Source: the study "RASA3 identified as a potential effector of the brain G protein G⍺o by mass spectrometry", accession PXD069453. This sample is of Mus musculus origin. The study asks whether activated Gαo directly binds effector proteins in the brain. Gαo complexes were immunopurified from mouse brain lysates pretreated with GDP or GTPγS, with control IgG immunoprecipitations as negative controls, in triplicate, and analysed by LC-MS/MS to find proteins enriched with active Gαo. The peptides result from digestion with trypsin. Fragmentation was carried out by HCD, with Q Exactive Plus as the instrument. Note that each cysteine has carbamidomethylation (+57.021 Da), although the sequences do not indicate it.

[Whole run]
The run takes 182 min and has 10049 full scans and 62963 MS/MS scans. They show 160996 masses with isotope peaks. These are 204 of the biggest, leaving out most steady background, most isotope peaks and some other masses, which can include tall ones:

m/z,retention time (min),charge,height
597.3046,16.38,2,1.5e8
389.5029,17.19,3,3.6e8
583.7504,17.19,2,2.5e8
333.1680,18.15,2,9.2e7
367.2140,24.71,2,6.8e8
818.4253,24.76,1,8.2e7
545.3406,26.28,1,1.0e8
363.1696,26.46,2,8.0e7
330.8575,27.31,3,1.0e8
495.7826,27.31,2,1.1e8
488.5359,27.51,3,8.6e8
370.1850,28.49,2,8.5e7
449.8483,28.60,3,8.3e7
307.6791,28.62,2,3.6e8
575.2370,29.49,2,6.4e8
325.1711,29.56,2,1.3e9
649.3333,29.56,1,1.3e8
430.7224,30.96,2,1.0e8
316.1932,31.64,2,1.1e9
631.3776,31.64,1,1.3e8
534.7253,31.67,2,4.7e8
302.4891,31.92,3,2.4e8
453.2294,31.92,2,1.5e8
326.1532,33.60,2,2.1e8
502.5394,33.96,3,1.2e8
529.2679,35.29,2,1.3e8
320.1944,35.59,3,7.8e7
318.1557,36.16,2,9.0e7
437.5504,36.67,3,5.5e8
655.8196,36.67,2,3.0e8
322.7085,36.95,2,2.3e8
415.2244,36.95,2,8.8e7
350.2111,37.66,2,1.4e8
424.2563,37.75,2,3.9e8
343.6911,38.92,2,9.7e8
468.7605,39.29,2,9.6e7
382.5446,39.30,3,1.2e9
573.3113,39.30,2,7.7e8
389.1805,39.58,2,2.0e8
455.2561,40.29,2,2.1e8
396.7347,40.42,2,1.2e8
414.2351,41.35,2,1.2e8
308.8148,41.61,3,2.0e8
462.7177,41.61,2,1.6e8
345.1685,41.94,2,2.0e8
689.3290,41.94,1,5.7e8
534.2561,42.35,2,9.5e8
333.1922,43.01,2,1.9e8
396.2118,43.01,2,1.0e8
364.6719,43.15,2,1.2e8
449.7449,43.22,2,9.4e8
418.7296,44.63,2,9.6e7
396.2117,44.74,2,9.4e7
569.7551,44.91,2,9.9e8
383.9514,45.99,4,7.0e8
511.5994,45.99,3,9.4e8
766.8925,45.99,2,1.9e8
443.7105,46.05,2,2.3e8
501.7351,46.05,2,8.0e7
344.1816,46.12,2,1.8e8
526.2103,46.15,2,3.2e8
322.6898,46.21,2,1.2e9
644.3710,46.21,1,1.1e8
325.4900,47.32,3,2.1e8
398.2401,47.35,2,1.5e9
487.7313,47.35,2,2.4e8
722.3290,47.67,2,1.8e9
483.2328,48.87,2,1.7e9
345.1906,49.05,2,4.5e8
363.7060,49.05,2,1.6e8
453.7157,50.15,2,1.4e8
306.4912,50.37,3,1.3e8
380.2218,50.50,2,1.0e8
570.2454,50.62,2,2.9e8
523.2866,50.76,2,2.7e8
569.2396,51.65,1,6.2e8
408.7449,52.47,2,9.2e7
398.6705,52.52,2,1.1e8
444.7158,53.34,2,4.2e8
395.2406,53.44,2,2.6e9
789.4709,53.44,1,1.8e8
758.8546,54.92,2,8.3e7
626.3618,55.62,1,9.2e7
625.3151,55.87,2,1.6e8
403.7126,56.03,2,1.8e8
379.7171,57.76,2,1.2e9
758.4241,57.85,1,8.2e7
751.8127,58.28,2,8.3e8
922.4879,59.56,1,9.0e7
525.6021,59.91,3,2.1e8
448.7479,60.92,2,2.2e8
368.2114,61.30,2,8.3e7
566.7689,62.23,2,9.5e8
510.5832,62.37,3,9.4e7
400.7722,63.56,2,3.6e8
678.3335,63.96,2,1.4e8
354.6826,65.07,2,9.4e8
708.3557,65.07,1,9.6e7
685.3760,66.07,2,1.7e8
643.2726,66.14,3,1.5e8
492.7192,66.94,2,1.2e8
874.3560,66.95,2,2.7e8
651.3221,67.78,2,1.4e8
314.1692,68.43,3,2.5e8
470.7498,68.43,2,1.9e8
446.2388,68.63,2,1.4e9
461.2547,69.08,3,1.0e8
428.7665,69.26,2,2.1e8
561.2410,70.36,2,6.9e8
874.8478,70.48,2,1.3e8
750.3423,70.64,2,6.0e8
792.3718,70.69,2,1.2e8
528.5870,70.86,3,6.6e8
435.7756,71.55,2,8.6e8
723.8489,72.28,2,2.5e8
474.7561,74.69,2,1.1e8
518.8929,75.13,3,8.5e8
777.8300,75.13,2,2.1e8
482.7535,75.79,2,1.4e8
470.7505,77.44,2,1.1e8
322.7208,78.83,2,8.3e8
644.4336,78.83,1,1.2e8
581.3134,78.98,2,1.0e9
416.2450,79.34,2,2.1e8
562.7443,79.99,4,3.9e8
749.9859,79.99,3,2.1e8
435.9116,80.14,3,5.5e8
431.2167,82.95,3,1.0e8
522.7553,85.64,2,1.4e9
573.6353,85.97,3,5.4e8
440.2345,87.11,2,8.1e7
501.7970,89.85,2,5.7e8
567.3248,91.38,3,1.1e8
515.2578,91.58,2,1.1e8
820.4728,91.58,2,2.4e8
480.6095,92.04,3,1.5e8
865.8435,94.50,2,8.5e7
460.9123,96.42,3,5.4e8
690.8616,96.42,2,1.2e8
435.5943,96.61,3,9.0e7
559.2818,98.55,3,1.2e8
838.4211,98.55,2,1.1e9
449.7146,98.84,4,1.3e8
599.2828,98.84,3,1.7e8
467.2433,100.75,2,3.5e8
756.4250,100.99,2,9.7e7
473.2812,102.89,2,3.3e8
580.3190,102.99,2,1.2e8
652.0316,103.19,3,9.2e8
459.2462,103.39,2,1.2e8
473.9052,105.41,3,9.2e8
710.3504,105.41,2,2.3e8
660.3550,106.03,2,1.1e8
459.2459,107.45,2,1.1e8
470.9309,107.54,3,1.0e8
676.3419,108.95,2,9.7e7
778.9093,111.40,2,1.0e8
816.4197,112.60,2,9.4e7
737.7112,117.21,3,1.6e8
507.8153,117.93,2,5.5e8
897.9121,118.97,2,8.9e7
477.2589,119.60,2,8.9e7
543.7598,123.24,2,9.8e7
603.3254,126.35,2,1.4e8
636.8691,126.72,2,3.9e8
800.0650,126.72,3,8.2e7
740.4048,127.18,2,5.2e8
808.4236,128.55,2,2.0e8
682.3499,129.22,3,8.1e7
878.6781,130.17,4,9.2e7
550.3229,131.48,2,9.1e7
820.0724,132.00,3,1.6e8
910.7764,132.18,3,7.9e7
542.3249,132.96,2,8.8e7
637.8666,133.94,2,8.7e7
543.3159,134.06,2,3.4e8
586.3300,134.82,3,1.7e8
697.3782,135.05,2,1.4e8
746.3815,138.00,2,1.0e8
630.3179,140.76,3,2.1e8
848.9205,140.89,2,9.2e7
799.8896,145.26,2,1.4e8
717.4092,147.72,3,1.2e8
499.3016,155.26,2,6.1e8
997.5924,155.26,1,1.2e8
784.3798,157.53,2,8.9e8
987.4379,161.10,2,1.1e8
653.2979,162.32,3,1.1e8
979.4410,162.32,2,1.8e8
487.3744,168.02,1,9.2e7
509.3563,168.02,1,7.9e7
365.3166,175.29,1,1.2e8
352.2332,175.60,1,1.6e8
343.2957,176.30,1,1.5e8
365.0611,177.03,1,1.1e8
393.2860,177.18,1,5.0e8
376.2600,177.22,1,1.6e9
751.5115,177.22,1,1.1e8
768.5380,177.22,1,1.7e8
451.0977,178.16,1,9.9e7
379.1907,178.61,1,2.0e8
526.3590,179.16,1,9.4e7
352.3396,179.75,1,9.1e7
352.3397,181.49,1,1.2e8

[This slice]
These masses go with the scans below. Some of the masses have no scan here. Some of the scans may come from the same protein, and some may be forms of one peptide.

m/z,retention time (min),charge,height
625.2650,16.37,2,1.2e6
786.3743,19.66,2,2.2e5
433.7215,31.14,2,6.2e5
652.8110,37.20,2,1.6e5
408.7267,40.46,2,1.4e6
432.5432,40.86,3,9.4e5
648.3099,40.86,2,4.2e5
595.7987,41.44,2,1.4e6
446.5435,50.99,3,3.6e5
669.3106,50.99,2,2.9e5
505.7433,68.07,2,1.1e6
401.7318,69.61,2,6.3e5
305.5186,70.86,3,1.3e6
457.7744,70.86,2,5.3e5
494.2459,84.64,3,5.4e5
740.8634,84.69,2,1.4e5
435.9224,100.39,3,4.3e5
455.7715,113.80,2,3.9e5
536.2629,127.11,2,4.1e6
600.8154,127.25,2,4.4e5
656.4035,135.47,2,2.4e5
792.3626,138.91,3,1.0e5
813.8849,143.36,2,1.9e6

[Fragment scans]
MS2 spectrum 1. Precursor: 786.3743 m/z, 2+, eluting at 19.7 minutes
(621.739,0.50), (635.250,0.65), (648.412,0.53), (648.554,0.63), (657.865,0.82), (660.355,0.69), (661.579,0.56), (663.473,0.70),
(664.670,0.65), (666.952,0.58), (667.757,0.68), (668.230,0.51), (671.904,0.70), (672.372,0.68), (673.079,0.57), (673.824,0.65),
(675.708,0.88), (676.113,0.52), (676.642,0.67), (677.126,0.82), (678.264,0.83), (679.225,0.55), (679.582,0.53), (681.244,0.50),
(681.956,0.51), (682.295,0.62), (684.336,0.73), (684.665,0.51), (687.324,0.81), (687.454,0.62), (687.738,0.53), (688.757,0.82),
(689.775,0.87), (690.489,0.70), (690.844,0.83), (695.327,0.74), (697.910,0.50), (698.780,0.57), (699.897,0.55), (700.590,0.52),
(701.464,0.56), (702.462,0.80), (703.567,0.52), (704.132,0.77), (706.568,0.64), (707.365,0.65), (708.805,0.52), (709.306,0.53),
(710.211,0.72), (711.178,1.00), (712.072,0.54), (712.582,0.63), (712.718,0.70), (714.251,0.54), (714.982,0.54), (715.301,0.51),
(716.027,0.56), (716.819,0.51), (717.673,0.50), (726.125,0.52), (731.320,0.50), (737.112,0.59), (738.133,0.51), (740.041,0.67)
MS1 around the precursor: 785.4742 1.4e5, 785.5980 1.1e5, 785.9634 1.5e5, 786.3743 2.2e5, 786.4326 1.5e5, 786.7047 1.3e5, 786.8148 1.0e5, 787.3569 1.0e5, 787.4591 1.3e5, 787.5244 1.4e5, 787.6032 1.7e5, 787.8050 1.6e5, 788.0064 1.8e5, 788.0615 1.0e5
Ions assigned: -
Putative peptide: none found

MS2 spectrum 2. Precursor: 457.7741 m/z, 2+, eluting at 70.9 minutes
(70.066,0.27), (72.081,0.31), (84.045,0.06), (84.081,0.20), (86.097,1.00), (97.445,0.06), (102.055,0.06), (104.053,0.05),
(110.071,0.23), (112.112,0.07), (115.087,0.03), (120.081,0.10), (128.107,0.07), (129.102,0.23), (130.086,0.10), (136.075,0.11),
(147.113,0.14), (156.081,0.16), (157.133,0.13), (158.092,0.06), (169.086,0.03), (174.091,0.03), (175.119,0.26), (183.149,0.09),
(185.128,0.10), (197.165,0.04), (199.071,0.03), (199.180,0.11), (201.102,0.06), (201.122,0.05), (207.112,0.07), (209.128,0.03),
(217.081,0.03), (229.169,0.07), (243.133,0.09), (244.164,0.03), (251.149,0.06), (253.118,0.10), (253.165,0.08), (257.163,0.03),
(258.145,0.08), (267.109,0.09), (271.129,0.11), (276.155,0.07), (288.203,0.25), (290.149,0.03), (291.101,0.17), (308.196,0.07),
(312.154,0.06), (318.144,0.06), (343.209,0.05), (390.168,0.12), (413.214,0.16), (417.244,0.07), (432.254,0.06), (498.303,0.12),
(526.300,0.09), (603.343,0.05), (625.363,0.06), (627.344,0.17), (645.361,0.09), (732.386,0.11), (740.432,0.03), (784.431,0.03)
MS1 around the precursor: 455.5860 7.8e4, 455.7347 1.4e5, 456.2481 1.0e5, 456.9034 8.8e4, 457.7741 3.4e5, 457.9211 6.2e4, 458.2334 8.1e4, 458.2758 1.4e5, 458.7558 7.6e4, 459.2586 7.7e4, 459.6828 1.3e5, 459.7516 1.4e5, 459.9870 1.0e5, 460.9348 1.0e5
Ions assigned:
86.097: imm L/I
175.119: y1
288.203: y2
627.344: b5
498.303: b4
645.361: y5
253.165: b2-NH3
417.244: y3
102.055: imm E
158.092: y1-NH3
84.045: imm E-H2O
740.432: b6
784.431: y6-NH3
Putative peptide: IRLDELR 90%
Source protein: Syndetin (Vps50, Q8CI71)

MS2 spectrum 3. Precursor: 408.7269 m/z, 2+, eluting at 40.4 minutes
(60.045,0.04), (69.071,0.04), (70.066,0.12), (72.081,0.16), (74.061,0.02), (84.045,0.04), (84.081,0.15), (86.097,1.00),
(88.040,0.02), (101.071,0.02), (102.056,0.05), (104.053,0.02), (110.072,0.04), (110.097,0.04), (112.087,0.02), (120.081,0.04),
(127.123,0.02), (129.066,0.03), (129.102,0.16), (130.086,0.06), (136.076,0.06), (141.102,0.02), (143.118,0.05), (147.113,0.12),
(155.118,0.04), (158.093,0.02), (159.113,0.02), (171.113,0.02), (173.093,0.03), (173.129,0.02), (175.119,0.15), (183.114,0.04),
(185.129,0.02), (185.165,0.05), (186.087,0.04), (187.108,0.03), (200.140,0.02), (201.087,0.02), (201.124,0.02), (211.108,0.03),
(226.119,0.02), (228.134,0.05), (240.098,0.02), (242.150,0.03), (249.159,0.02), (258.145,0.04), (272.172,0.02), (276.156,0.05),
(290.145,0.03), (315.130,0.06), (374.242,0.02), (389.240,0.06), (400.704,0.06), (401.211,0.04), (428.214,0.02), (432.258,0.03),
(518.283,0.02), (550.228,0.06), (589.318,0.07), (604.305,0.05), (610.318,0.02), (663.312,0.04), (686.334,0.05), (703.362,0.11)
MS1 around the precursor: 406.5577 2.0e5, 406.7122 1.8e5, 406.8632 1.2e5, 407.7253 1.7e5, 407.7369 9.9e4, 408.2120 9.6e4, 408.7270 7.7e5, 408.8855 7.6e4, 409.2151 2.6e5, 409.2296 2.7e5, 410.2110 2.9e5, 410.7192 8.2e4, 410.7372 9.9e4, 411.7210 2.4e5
Ions assigned:
86.097: imm L/I
129.102: y1-H2O
84.081: imm K-NH3
147.113: y1
703.362: y6
589.318: y5
389.240: y3
130.086: y1-NH3
315.130: internal-NAE
276.156: y2
686.334: y6-NH3
228.134: b2
102.056: imm E
84.045: imm E-H2O
186.087: internal-NA
258.145: y2-H2O
211.108: b2-NH3
173.093: internal-AE-CO
158.093: internal-NA-CO
428.214: b4
200.140: a2
518.283: y4
201.087: internal-AE
Putative peptide: INAEIEK 99%
Source protein: Guanine nucleotide-binding protein subunit alpha-11 (Gna11, P21278)

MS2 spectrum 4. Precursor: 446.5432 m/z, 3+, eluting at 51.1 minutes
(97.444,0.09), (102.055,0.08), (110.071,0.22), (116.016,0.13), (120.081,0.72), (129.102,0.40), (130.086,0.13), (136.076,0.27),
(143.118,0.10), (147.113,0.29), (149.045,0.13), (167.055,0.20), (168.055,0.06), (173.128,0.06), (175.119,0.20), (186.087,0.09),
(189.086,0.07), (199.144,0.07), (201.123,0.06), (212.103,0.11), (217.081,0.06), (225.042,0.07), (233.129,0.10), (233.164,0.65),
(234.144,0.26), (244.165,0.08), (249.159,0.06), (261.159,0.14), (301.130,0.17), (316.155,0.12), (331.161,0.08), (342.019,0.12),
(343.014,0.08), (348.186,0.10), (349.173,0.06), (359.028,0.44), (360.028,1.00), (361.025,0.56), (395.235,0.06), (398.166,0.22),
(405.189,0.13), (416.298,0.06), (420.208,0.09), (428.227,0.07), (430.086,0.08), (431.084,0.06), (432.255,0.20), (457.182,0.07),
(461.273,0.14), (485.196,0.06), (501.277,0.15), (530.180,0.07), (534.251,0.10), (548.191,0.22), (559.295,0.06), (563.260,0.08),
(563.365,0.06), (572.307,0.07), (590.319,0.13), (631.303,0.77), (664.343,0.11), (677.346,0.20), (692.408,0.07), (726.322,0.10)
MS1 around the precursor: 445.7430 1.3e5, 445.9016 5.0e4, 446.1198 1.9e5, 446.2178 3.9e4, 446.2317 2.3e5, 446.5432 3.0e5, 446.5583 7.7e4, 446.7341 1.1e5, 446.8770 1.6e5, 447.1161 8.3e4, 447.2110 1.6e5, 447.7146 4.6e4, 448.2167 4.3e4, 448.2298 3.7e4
Ions assigned:
129.102: y1-H2O
147.113: y1
136.076: imm Y
234.144: y2
548.191: b4
110.071: imm H
677.346: y6
301.130: b2
461.273: y4
590.319: y5
130.086: y1-NH3
348.186: y3
102.055: imm E
331.161: y3-NH3
530.180: b4-H2O
572.307: y5-H2O
Putative peptide: HYSCISELNSK 99%
Source protein: Syndetin (Vps50, Q8CI71)

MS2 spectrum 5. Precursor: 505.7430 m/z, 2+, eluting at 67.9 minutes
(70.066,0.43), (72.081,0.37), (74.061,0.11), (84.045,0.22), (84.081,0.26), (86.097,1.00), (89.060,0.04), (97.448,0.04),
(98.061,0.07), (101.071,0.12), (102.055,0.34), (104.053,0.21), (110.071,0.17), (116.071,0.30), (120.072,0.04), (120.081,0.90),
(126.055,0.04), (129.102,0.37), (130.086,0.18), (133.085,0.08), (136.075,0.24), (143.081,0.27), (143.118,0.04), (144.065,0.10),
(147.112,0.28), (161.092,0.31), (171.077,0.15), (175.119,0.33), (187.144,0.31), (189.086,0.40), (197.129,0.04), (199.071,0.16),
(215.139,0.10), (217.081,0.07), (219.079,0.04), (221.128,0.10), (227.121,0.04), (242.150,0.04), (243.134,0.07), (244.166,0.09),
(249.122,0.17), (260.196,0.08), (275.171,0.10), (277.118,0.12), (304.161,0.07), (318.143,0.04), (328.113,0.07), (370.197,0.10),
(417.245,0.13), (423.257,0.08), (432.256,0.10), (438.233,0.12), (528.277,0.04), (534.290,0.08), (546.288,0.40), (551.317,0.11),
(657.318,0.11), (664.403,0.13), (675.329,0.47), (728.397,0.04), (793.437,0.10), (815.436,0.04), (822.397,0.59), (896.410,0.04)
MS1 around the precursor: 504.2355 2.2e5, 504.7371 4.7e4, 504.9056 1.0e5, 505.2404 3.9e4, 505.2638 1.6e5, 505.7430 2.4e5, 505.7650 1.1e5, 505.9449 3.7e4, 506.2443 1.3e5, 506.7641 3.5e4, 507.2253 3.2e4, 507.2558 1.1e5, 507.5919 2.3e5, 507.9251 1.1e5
Ions assigned:
86.097: imm L/I
120.081: imm F
822.397: y6
675.329: y5
546.288: y4
189.086: b2
102.055: imm E
175.119: y1
161.092: a2
84.045: imm E-H2O
249.122: internal-TF
171.077: b2-H2O
417.245: y3
277.118: internal-FE
74.061: imm T
657.318: y5-H2O
215.139: internal-EL-CO
221.128: internal-TF-CO
304.161: y2
243.134: internal-EL
318.143: b3-H2O
528.277: y4-H2O
Putative peptide: STFEELER 99%
Source protein: Nexilin (Nexn, Q7TPW1)

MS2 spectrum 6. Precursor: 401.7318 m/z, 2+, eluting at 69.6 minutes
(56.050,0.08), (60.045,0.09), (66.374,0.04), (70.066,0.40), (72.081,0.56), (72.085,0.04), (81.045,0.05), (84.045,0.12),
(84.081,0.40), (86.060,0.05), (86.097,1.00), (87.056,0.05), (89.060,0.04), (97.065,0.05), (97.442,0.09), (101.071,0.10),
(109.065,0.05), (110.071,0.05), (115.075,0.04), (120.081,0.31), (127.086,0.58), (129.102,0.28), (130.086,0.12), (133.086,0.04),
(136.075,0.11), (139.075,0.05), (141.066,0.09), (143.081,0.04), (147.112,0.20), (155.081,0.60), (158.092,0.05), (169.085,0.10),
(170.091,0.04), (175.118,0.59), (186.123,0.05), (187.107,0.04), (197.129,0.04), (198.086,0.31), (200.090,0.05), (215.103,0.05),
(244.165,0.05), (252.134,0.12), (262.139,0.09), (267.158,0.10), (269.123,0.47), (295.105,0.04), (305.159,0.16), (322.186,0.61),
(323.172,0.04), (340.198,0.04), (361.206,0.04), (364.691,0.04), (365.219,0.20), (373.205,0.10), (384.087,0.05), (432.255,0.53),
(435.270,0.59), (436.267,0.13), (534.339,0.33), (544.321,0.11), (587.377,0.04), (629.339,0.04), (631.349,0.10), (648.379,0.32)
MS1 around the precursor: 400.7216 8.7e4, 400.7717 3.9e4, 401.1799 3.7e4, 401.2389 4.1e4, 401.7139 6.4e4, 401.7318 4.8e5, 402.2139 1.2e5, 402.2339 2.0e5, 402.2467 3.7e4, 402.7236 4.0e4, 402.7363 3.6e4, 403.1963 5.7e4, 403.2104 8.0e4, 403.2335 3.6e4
Ions assigned:
86.097: imm L/I
322.186: y2
155.081: b2
175.118: y1
435.270: y3
127.086: a2
72.081: imm V
269.123: b3
70.066: a1
534.339: y4
648.379: y5
120.081: imm F
305.159: y2-NH3
631.349: y5-NH3
158.092: y1-NH3
87.056: imm N
Putative peptide: [Delta:H(2)C(2)]-AGNVIFR 90%
Source protein: Succinyl-CoA:3-ketoacid coenzyme A transferase 1, mitochondrial (Oxct1, Q9D0K2)

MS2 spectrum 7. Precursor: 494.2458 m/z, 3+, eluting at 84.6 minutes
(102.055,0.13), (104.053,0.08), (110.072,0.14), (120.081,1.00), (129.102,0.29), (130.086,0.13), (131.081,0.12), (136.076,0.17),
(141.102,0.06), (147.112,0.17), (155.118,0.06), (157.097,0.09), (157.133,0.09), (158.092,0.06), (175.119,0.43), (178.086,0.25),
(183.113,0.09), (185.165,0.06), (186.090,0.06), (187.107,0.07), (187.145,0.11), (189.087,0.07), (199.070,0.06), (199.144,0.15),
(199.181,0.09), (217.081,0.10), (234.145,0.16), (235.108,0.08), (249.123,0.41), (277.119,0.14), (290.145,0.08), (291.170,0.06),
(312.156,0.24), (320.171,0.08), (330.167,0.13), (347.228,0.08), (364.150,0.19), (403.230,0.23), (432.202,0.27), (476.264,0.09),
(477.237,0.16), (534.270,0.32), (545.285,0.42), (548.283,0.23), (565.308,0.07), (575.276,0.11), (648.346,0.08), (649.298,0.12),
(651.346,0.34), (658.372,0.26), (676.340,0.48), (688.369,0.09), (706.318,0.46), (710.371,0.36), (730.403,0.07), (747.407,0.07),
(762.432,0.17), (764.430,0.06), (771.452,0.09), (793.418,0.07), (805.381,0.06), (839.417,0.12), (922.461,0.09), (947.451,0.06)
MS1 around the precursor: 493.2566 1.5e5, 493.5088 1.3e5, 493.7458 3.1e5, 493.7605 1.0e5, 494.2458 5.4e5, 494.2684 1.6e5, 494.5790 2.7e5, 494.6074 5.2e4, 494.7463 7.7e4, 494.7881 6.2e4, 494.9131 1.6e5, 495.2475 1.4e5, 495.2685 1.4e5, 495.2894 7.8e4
Ions assigned:
676.340: b5
706.318: y6
175.119: y1
534.270: y4
548.283: b4
403.230: y3
136.076: imm Y
102.055: imm E
649.298: y5
648.346: a5
104.053: imm M
290.145: y2
320.171: b2
805.381: y7
947.451: b8
158.092: y1-NH3
Putative peptide: YRVEQVGDMIDR 99%
Source protein: Exocyst complex component 7 (Exoc7, O35250)

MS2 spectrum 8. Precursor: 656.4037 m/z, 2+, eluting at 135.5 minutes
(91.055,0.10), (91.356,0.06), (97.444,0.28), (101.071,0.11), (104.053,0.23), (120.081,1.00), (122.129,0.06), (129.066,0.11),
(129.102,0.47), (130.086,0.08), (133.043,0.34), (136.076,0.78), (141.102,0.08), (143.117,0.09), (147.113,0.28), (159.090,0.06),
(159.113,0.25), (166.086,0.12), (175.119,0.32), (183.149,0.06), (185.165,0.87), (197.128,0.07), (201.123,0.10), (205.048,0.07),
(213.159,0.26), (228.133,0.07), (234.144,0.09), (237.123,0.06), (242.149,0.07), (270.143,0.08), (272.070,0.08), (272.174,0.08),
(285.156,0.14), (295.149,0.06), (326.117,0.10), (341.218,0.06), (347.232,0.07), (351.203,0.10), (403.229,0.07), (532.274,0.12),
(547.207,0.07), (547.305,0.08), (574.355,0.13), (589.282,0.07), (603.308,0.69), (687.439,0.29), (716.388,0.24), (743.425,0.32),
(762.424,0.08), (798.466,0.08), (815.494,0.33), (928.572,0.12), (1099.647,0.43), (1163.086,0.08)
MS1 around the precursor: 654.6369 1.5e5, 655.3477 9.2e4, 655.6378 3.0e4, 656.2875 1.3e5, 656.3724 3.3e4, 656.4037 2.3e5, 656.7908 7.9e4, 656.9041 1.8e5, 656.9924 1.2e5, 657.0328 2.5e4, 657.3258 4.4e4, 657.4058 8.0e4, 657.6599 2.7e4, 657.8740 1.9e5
Ions assigned:
185.165: a2
129.102: y1-H2O
1099.647: y10
815.494: y7
687.439: y6
147.113: y1
213.159: b2
285.156: internal-LGN
574.355: y5
928.572: y8
101.071: imm Q
234.144: y2
130.086: y1-NH3
798.466: y7-NH3
347.232: y3
341.218: internal-LNL
Putative peptide: VLGNLQLNLLSK 99%
Source protein: Exocyst complex component 7 (Exoc7, O35250)

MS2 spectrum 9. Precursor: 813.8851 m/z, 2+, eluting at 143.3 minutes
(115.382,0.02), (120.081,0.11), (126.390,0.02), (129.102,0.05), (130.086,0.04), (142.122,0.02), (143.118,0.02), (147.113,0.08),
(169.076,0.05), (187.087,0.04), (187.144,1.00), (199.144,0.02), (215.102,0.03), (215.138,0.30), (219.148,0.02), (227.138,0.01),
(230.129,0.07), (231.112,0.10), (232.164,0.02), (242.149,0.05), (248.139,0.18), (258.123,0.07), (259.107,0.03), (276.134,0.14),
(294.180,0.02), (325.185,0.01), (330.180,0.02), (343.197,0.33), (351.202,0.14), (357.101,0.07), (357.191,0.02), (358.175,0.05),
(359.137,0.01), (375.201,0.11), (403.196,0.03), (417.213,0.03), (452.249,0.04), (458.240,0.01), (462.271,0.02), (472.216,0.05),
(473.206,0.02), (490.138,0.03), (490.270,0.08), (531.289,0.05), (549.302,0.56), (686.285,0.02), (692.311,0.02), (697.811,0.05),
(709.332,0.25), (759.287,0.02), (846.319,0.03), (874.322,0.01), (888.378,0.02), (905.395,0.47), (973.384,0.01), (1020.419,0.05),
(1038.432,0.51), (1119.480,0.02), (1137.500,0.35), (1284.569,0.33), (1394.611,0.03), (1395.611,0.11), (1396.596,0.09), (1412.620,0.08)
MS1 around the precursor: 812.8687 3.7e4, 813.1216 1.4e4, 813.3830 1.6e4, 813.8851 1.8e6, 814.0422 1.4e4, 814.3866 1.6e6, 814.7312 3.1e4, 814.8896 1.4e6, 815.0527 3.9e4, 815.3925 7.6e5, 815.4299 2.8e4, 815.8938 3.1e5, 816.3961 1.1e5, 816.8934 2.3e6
Ions assigned: -
Putative peptide: unknown

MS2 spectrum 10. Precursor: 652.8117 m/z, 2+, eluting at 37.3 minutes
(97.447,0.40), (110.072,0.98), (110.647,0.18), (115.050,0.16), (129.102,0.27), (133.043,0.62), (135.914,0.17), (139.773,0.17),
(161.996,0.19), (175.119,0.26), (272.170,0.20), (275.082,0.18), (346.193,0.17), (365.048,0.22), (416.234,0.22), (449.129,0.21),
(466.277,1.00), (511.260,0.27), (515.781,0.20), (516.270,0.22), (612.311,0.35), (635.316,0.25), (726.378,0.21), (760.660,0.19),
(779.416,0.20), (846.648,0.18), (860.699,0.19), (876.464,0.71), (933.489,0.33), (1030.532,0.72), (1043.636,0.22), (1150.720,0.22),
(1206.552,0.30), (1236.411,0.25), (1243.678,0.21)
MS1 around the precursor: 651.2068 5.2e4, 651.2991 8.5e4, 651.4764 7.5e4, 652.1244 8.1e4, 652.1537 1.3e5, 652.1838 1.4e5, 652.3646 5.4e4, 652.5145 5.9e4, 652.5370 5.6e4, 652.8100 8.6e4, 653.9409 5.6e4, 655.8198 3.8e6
Ions assigned:
466.277: y4
1030.532: y12
876.464: y10
133.043: imm C(cam)
933.489: y11
175.119: y1
779.416: y9
515.781: y12++
272.170: y2
275.082: b3
115.050: b2
Putative peptide: GGCPGPGGAGAPPPR 99%
Source protein: Phosphatidate cytidylyltransferase 1 (Cds1, P98191)

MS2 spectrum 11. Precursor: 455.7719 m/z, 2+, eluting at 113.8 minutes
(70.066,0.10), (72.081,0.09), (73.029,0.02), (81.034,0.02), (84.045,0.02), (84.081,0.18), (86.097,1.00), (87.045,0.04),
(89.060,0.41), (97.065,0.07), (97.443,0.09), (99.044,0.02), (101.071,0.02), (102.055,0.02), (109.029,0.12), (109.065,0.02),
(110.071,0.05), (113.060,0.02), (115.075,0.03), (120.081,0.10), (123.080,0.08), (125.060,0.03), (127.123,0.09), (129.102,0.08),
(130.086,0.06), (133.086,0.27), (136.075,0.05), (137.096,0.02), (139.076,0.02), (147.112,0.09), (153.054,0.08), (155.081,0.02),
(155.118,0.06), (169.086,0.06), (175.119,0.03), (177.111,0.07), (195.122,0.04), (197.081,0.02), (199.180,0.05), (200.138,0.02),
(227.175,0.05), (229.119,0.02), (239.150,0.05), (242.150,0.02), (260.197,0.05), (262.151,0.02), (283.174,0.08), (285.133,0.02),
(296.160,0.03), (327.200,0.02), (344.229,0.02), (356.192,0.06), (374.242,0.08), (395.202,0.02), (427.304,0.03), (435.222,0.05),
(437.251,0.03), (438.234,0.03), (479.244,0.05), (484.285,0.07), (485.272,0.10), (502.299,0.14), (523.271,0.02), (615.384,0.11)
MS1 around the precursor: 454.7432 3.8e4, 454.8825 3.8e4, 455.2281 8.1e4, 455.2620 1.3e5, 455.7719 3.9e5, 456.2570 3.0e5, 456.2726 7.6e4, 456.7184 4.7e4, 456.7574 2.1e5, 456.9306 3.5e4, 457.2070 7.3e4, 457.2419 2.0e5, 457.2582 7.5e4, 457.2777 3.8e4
Ions assigned:
86.097: imm L/I
84.081: imm K-NH3
502.299: y4
615.384: y5
485.272: y4-NH3
147.112: y1
129.102: y1-H2O
374.242: y3
484.285: y4-H2O
130.086: y1-NH3
356.192: internal-LQN
260.197: y2
296.160: b3
84.045: a1
155.081: a2
101.071: imm Q
Putative peptide: [Gln->pyro-Glu]-QALLQNLK 99%
Source protein: Myosin phosphatase Rho-interacting protein (Mprip, Q5SWZ5)

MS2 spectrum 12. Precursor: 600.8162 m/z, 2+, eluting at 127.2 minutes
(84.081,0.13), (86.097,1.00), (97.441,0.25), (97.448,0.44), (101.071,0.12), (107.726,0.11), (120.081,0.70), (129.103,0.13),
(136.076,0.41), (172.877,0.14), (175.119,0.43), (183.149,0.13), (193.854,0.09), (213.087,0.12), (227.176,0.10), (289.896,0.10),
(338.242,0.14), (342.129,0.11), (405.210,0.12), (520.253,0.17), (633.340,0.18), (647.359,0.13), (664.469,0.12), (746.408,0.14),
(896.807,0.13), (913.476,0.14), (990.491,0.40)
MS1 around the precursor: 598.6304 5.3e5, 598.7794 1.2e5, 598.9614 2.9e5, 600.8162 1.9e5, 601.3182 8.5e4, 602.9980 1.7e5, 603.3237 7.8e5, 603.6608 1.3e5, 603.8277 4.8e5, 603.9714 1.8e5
Ions assigned:
86.097: imm L/I
175.119: y1
990.491: y8
633.340: y5
520.253: y4
746.408: y6
183.149: a2
342.129: internal-PDE
Putative peptide: IPDEIIDMVR 85%; alternatively another sequence or form 15%
Source protein: U6 snRNA-associated Sm-like protein LSm4 (Lsm4, Q9QXA5)

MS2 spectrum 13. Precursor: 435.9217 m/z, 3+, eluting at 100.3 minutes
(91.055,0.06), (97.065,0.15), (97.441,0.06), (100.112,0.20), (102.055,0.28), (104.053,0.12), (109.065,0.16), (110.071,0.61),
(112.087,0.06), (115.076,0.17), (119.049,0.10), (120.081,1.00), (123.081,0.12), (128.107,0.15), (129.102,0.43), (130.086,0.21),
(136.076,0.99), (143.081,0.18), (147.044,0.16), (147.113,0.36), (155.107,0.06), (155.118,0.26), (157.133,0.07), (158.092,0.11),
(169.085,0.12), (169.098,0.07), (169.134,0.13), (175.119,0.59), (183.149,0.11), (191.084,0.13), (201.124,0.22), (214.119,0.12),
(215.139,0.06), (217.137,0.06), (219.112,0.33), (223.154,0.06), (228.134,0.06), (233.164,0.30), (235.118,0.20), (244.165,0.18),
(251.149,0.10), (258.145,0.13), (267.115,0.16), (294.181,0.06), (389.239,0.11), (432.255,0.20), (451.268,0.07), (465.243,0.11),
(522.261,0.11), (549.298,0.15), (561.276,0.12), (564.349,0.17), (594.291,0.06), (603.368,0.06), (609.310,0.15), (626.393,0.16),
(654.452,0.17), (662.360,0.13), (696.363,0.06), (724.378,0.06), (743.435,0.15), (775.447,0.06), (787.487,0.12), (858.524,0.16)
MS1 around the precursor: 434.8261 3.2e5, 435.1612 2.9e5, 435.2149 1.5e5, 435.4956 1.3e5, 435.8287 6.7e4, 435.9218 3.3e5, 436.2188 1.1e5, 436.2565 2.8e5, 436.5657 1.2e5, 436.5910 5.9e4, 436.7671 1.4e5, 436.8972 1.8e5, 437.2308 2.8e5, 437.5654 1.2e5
Ions assigned:
110.071: imm H
129.102: y1-H2O
147.113: y1
102.055: imm E
130.086: y1-NH3
858.524: y8
258.145: y2-H2O
787.487: y7
214.119: b2
389.239: y3
603.368: y5
Putative peptide: VNPHAALTLLEK 99%
Source protein: Exocyst complex component 6 (Exoc6, Q8R313)

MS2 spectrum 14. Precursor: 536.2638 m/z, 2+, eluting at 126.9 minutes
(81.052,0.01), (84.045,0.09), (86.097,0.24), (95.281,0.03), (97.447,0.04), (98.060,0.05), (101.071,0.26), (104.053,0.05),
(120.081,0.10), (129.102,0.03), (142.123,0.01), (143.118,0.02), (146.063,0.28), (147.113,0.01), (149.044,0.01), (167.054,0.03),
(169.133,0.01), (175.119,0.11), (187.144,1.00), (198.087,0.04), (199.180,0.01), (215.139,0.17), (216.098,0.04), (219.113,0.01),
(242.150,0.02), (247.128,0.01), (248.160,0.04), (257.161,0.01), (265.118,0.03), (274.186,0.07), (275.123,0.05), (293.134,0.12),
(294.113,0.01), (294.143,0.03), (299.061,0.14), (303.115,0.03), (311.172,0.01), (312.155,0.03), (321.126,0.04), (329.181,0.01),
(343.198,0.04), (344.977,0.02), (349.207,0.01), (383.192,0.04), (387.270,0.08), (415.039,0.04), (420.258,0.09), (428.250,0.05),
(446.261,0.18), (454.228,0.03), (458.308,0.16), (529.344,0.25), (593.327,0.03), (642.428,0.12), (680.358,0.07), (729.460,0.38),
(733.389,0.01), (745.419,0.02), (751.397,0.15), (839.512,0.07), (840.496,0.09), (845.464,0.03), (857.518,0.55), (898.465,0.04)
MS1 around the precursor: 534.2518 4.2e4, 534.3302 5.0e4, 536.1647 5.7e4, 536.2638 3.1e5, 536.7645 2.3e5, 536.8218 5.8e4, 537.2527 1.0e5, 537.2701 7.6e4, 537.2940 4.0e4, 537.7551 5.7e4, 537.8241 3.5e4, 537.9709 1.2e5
Ions assigned:
146.063: a1
446.261: y4
751.397: y7
293.134: a2
120.081: imm F
680.358: y6
104.053: imm M
428.250: y4-H2O
321.126: b2
898.465: y8
248.160: y2
593.327: y5
129.102: y1-H2O
303.115: b2-H2O
147.113: y1
733.389: y7-H2O
349.207: y3
Putative peptide: [Delta:H(2)C(2)]-M[Oxidation]FASFPTTK 75%; alternatively another sequence or form 25%
Source protein: Hemoglobin subunit alpha (Hba, P01942) (or a close relative), if the peptide is right

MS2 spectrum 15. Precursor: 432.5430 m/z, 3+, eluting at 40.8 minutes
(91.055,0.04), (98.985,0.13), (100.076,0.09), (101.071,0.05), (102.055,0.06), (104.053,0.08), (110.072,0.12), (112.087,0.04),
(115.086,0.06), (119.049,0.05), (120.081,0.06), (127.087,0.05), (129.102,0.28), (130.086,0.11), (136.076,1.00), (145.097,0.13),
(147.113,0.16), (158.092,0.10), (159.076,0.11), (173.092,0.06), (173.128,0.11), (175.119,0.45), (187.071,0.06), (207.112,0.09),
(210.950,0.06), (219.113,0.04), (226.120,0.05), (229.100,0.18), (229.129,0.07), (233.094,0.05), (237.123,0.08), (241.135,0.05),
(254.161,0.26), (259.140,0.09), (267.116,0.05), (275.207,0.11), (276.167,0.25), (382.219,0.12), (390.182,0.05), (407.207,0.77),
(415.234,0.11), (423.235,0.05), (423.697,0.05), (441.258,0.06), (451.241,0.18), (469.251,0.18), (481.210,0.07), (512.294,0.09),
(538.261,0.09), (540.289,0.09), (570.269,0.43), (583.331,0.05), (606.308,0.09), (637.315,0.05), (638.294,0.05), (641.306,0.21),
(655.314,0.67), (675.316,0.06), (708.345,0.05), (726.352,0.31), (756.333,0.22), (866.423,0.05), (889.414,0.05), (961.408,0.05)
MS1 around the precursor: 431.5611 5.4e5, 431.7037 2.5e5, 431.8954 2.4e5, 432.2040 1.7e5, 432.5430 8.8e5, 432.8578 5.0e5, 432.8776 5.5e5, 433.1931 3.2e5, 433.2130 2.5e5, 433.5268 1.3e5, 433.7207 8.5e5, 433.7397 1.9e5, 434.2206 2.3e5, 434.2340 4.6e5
Ions assigned:
136.076: imm Y
407.207: y3
655.314: b6
175.119: y1
570.269: y4
726.352: b7
254.161: b2
276.167: y2
756.333: y6
641.306: y5
469.251: b4
451.241: b4-H2O
382.219: b3
159.076: internal-SA
158.092: y1-NH3
259.140: y2-NH3
512.294: a5
540.289: b5
104.053: imm M
441.258: a4
187.071: internal-AD
638.294: b6-NH3
101.071: imm Q
708.345: b7-H2O
390.182: y3-NH3
233.094: internal-MT
889.414: b8
226.120: internal-PQ
112.087: imm R-NH3
Putative peptide: RPQSADAYMTR 99%
Source protein: WD repeat-containing protein 47 (Wdr47, Q8CGF6)

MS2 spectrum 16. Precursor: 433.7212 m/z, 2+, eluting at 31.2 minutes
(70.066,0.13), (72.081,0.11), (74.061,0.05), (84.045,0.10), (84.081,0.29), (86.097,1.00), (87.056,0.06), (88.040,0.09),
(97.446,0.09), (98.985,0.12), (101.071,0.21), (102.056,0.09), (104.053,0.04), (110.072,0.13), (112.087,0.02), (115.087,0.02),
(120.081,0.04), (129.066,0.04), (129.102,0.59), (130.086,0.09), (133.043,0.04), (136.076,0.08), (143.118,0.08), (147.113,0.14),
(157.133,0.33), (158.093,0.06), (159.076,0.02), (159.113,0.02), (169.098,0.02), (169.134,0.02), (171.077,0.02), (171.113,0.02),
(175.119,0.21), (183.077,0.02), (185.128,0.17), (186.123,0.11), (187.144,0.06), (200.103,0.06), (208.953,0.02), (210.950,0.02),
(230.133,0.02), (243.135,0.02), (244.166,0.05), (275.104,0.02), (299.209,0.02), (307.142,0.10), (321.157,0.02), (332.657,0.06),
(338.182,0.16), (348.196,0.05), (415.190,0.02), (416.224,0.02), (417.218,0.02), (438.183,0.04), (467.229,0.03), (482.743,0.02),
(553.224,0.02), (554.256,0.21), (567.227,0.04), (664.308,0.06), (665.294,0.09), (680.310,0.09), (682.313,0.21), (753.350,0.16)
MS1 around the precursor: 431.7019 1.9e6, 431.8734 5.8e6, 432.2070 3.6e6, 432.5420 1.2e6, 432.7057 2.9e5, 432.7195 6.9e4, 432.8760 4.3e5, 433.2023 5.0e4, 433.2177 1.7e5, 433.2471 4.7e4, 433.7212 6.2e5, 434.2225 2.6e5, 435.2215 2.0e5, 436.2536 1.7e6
Ions assigned:
86.097: imm L/I
157.133: a2
101.071: imm Q
682.313: y5
175.119: y1
554.256: y4
185.128: b2
338.182: y2
753.350: y6
84.045: imm E-H2O
102.056: imm E
665.294: y5-NH3
136.076: imm Y
664.308: y5-H2O
332.657: y5-H2O++
200.103: internal-AQ
158.093: y1-NH3
467.229: y3
321.157: y2-NH3
112.087: imm R-NH3
Putative peptide: LAQSEYR 99%
Source protein: Exocyst complex component 7 (Exoc7, O35250)

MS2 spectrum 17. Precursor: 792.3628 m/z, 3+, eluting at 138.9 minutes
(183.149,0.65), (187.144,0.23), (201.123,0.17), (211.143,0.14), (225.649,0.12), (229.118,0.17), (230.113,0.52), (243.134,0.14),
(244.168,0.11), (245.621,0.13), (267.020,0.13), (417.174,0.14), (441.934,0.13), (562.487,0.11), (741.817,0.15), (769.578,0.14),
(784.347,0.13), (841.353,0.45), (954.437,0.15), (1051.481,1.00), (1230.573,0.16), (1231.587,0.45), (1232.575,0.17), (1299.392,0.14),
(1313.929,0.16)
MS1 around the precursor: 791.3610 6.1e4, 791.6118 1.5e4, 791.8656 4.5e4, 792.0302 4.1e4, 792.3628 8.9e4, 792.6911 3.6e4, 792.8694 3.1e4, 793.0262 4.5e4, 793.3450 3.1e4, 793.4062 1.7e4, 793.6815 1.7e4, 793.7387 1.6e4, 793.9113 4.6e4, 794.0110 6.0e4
Ions assigned:
1051.481: y9
841.353: y7
229.118: b2
201.123: a2
954.437: y8
Putative peptide: DIFEEDNYSPIPIGSEEEYK isolated at M+1 90%
Source protein: Exocyst complex component 6 (Exoc6, Q8R313)

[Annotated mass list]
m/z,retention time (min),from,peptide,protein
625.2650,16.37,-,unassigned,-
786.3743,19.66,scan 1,unassigned,-
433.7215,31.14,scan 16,LAQSEYR,Exoc7
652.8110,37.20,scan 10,GGCPGPGGAGAPPPR,Cds1
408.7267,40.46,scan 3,INAEIEK,Gna11
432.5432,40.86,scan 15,RPQSADAYMTR,Wdr47
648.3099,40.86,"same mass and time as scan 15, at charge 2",RPQSADAYMTR,Wdr47
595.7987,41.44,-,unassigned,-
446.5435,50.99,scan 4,HYSCISELNSK,Vps50
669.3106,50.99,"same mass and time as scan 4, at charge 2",HYSCISELNSK,Vps50
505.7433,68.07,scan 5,STFEELER,Nexn
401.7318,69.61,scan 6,[Delta:H(2)C(2)]-AGNVIFR,Oxct1
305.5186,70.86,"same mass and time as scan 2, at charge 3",IRLDELR,Vps50
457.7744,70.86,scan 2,IRLDELR,Vps50
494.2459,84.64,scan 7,YRVEQVGDMIDR,Exoc7
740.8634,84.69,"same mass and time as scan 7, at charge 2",YRVEQVGDMIDR,Exoc7
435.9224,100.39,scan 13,VNPHAALTLLEK,Exoc6
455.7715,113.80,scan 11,[Gln->pyro-Glu]-QALLQNLK,Mprip
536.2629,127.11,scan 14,[Delta:H(2)C(2)]-M[Oxidation]FASFPTTK (uncertain),"Hba (or a close relative), if the peptide is right"
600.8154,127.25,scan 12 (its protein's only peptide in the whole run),IPDEIIDMVR,Lsm4 (rests on one peptide)
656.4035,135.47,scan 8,VLGNLQLNLLSK,Exoc7
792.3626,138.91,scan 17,DIFEEDNYSPIPIGSEEEYK isolated at M+1,Exoc6
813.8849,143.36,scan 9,unassigned,-

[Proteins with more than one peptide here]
- Scans 2 and 4: 2 peptides of Syndetin (Vps50, Q8CI71). These scans cover residues 215-225 and 455-461 of its 964 residues.
- Scans 7, 8 and 16: 3 peptides of Exocyst complex component 7 (Exoc7, O35250). These scans cover residues 323-329, 514-525 and 680-691 of its 697 residues.
- Scans 13 and 17: 2 peptides of Exocyst complex component 6 (Exoc6, Q8R313). These scans cover residues 436-455 and 748-759 of its 802 residues.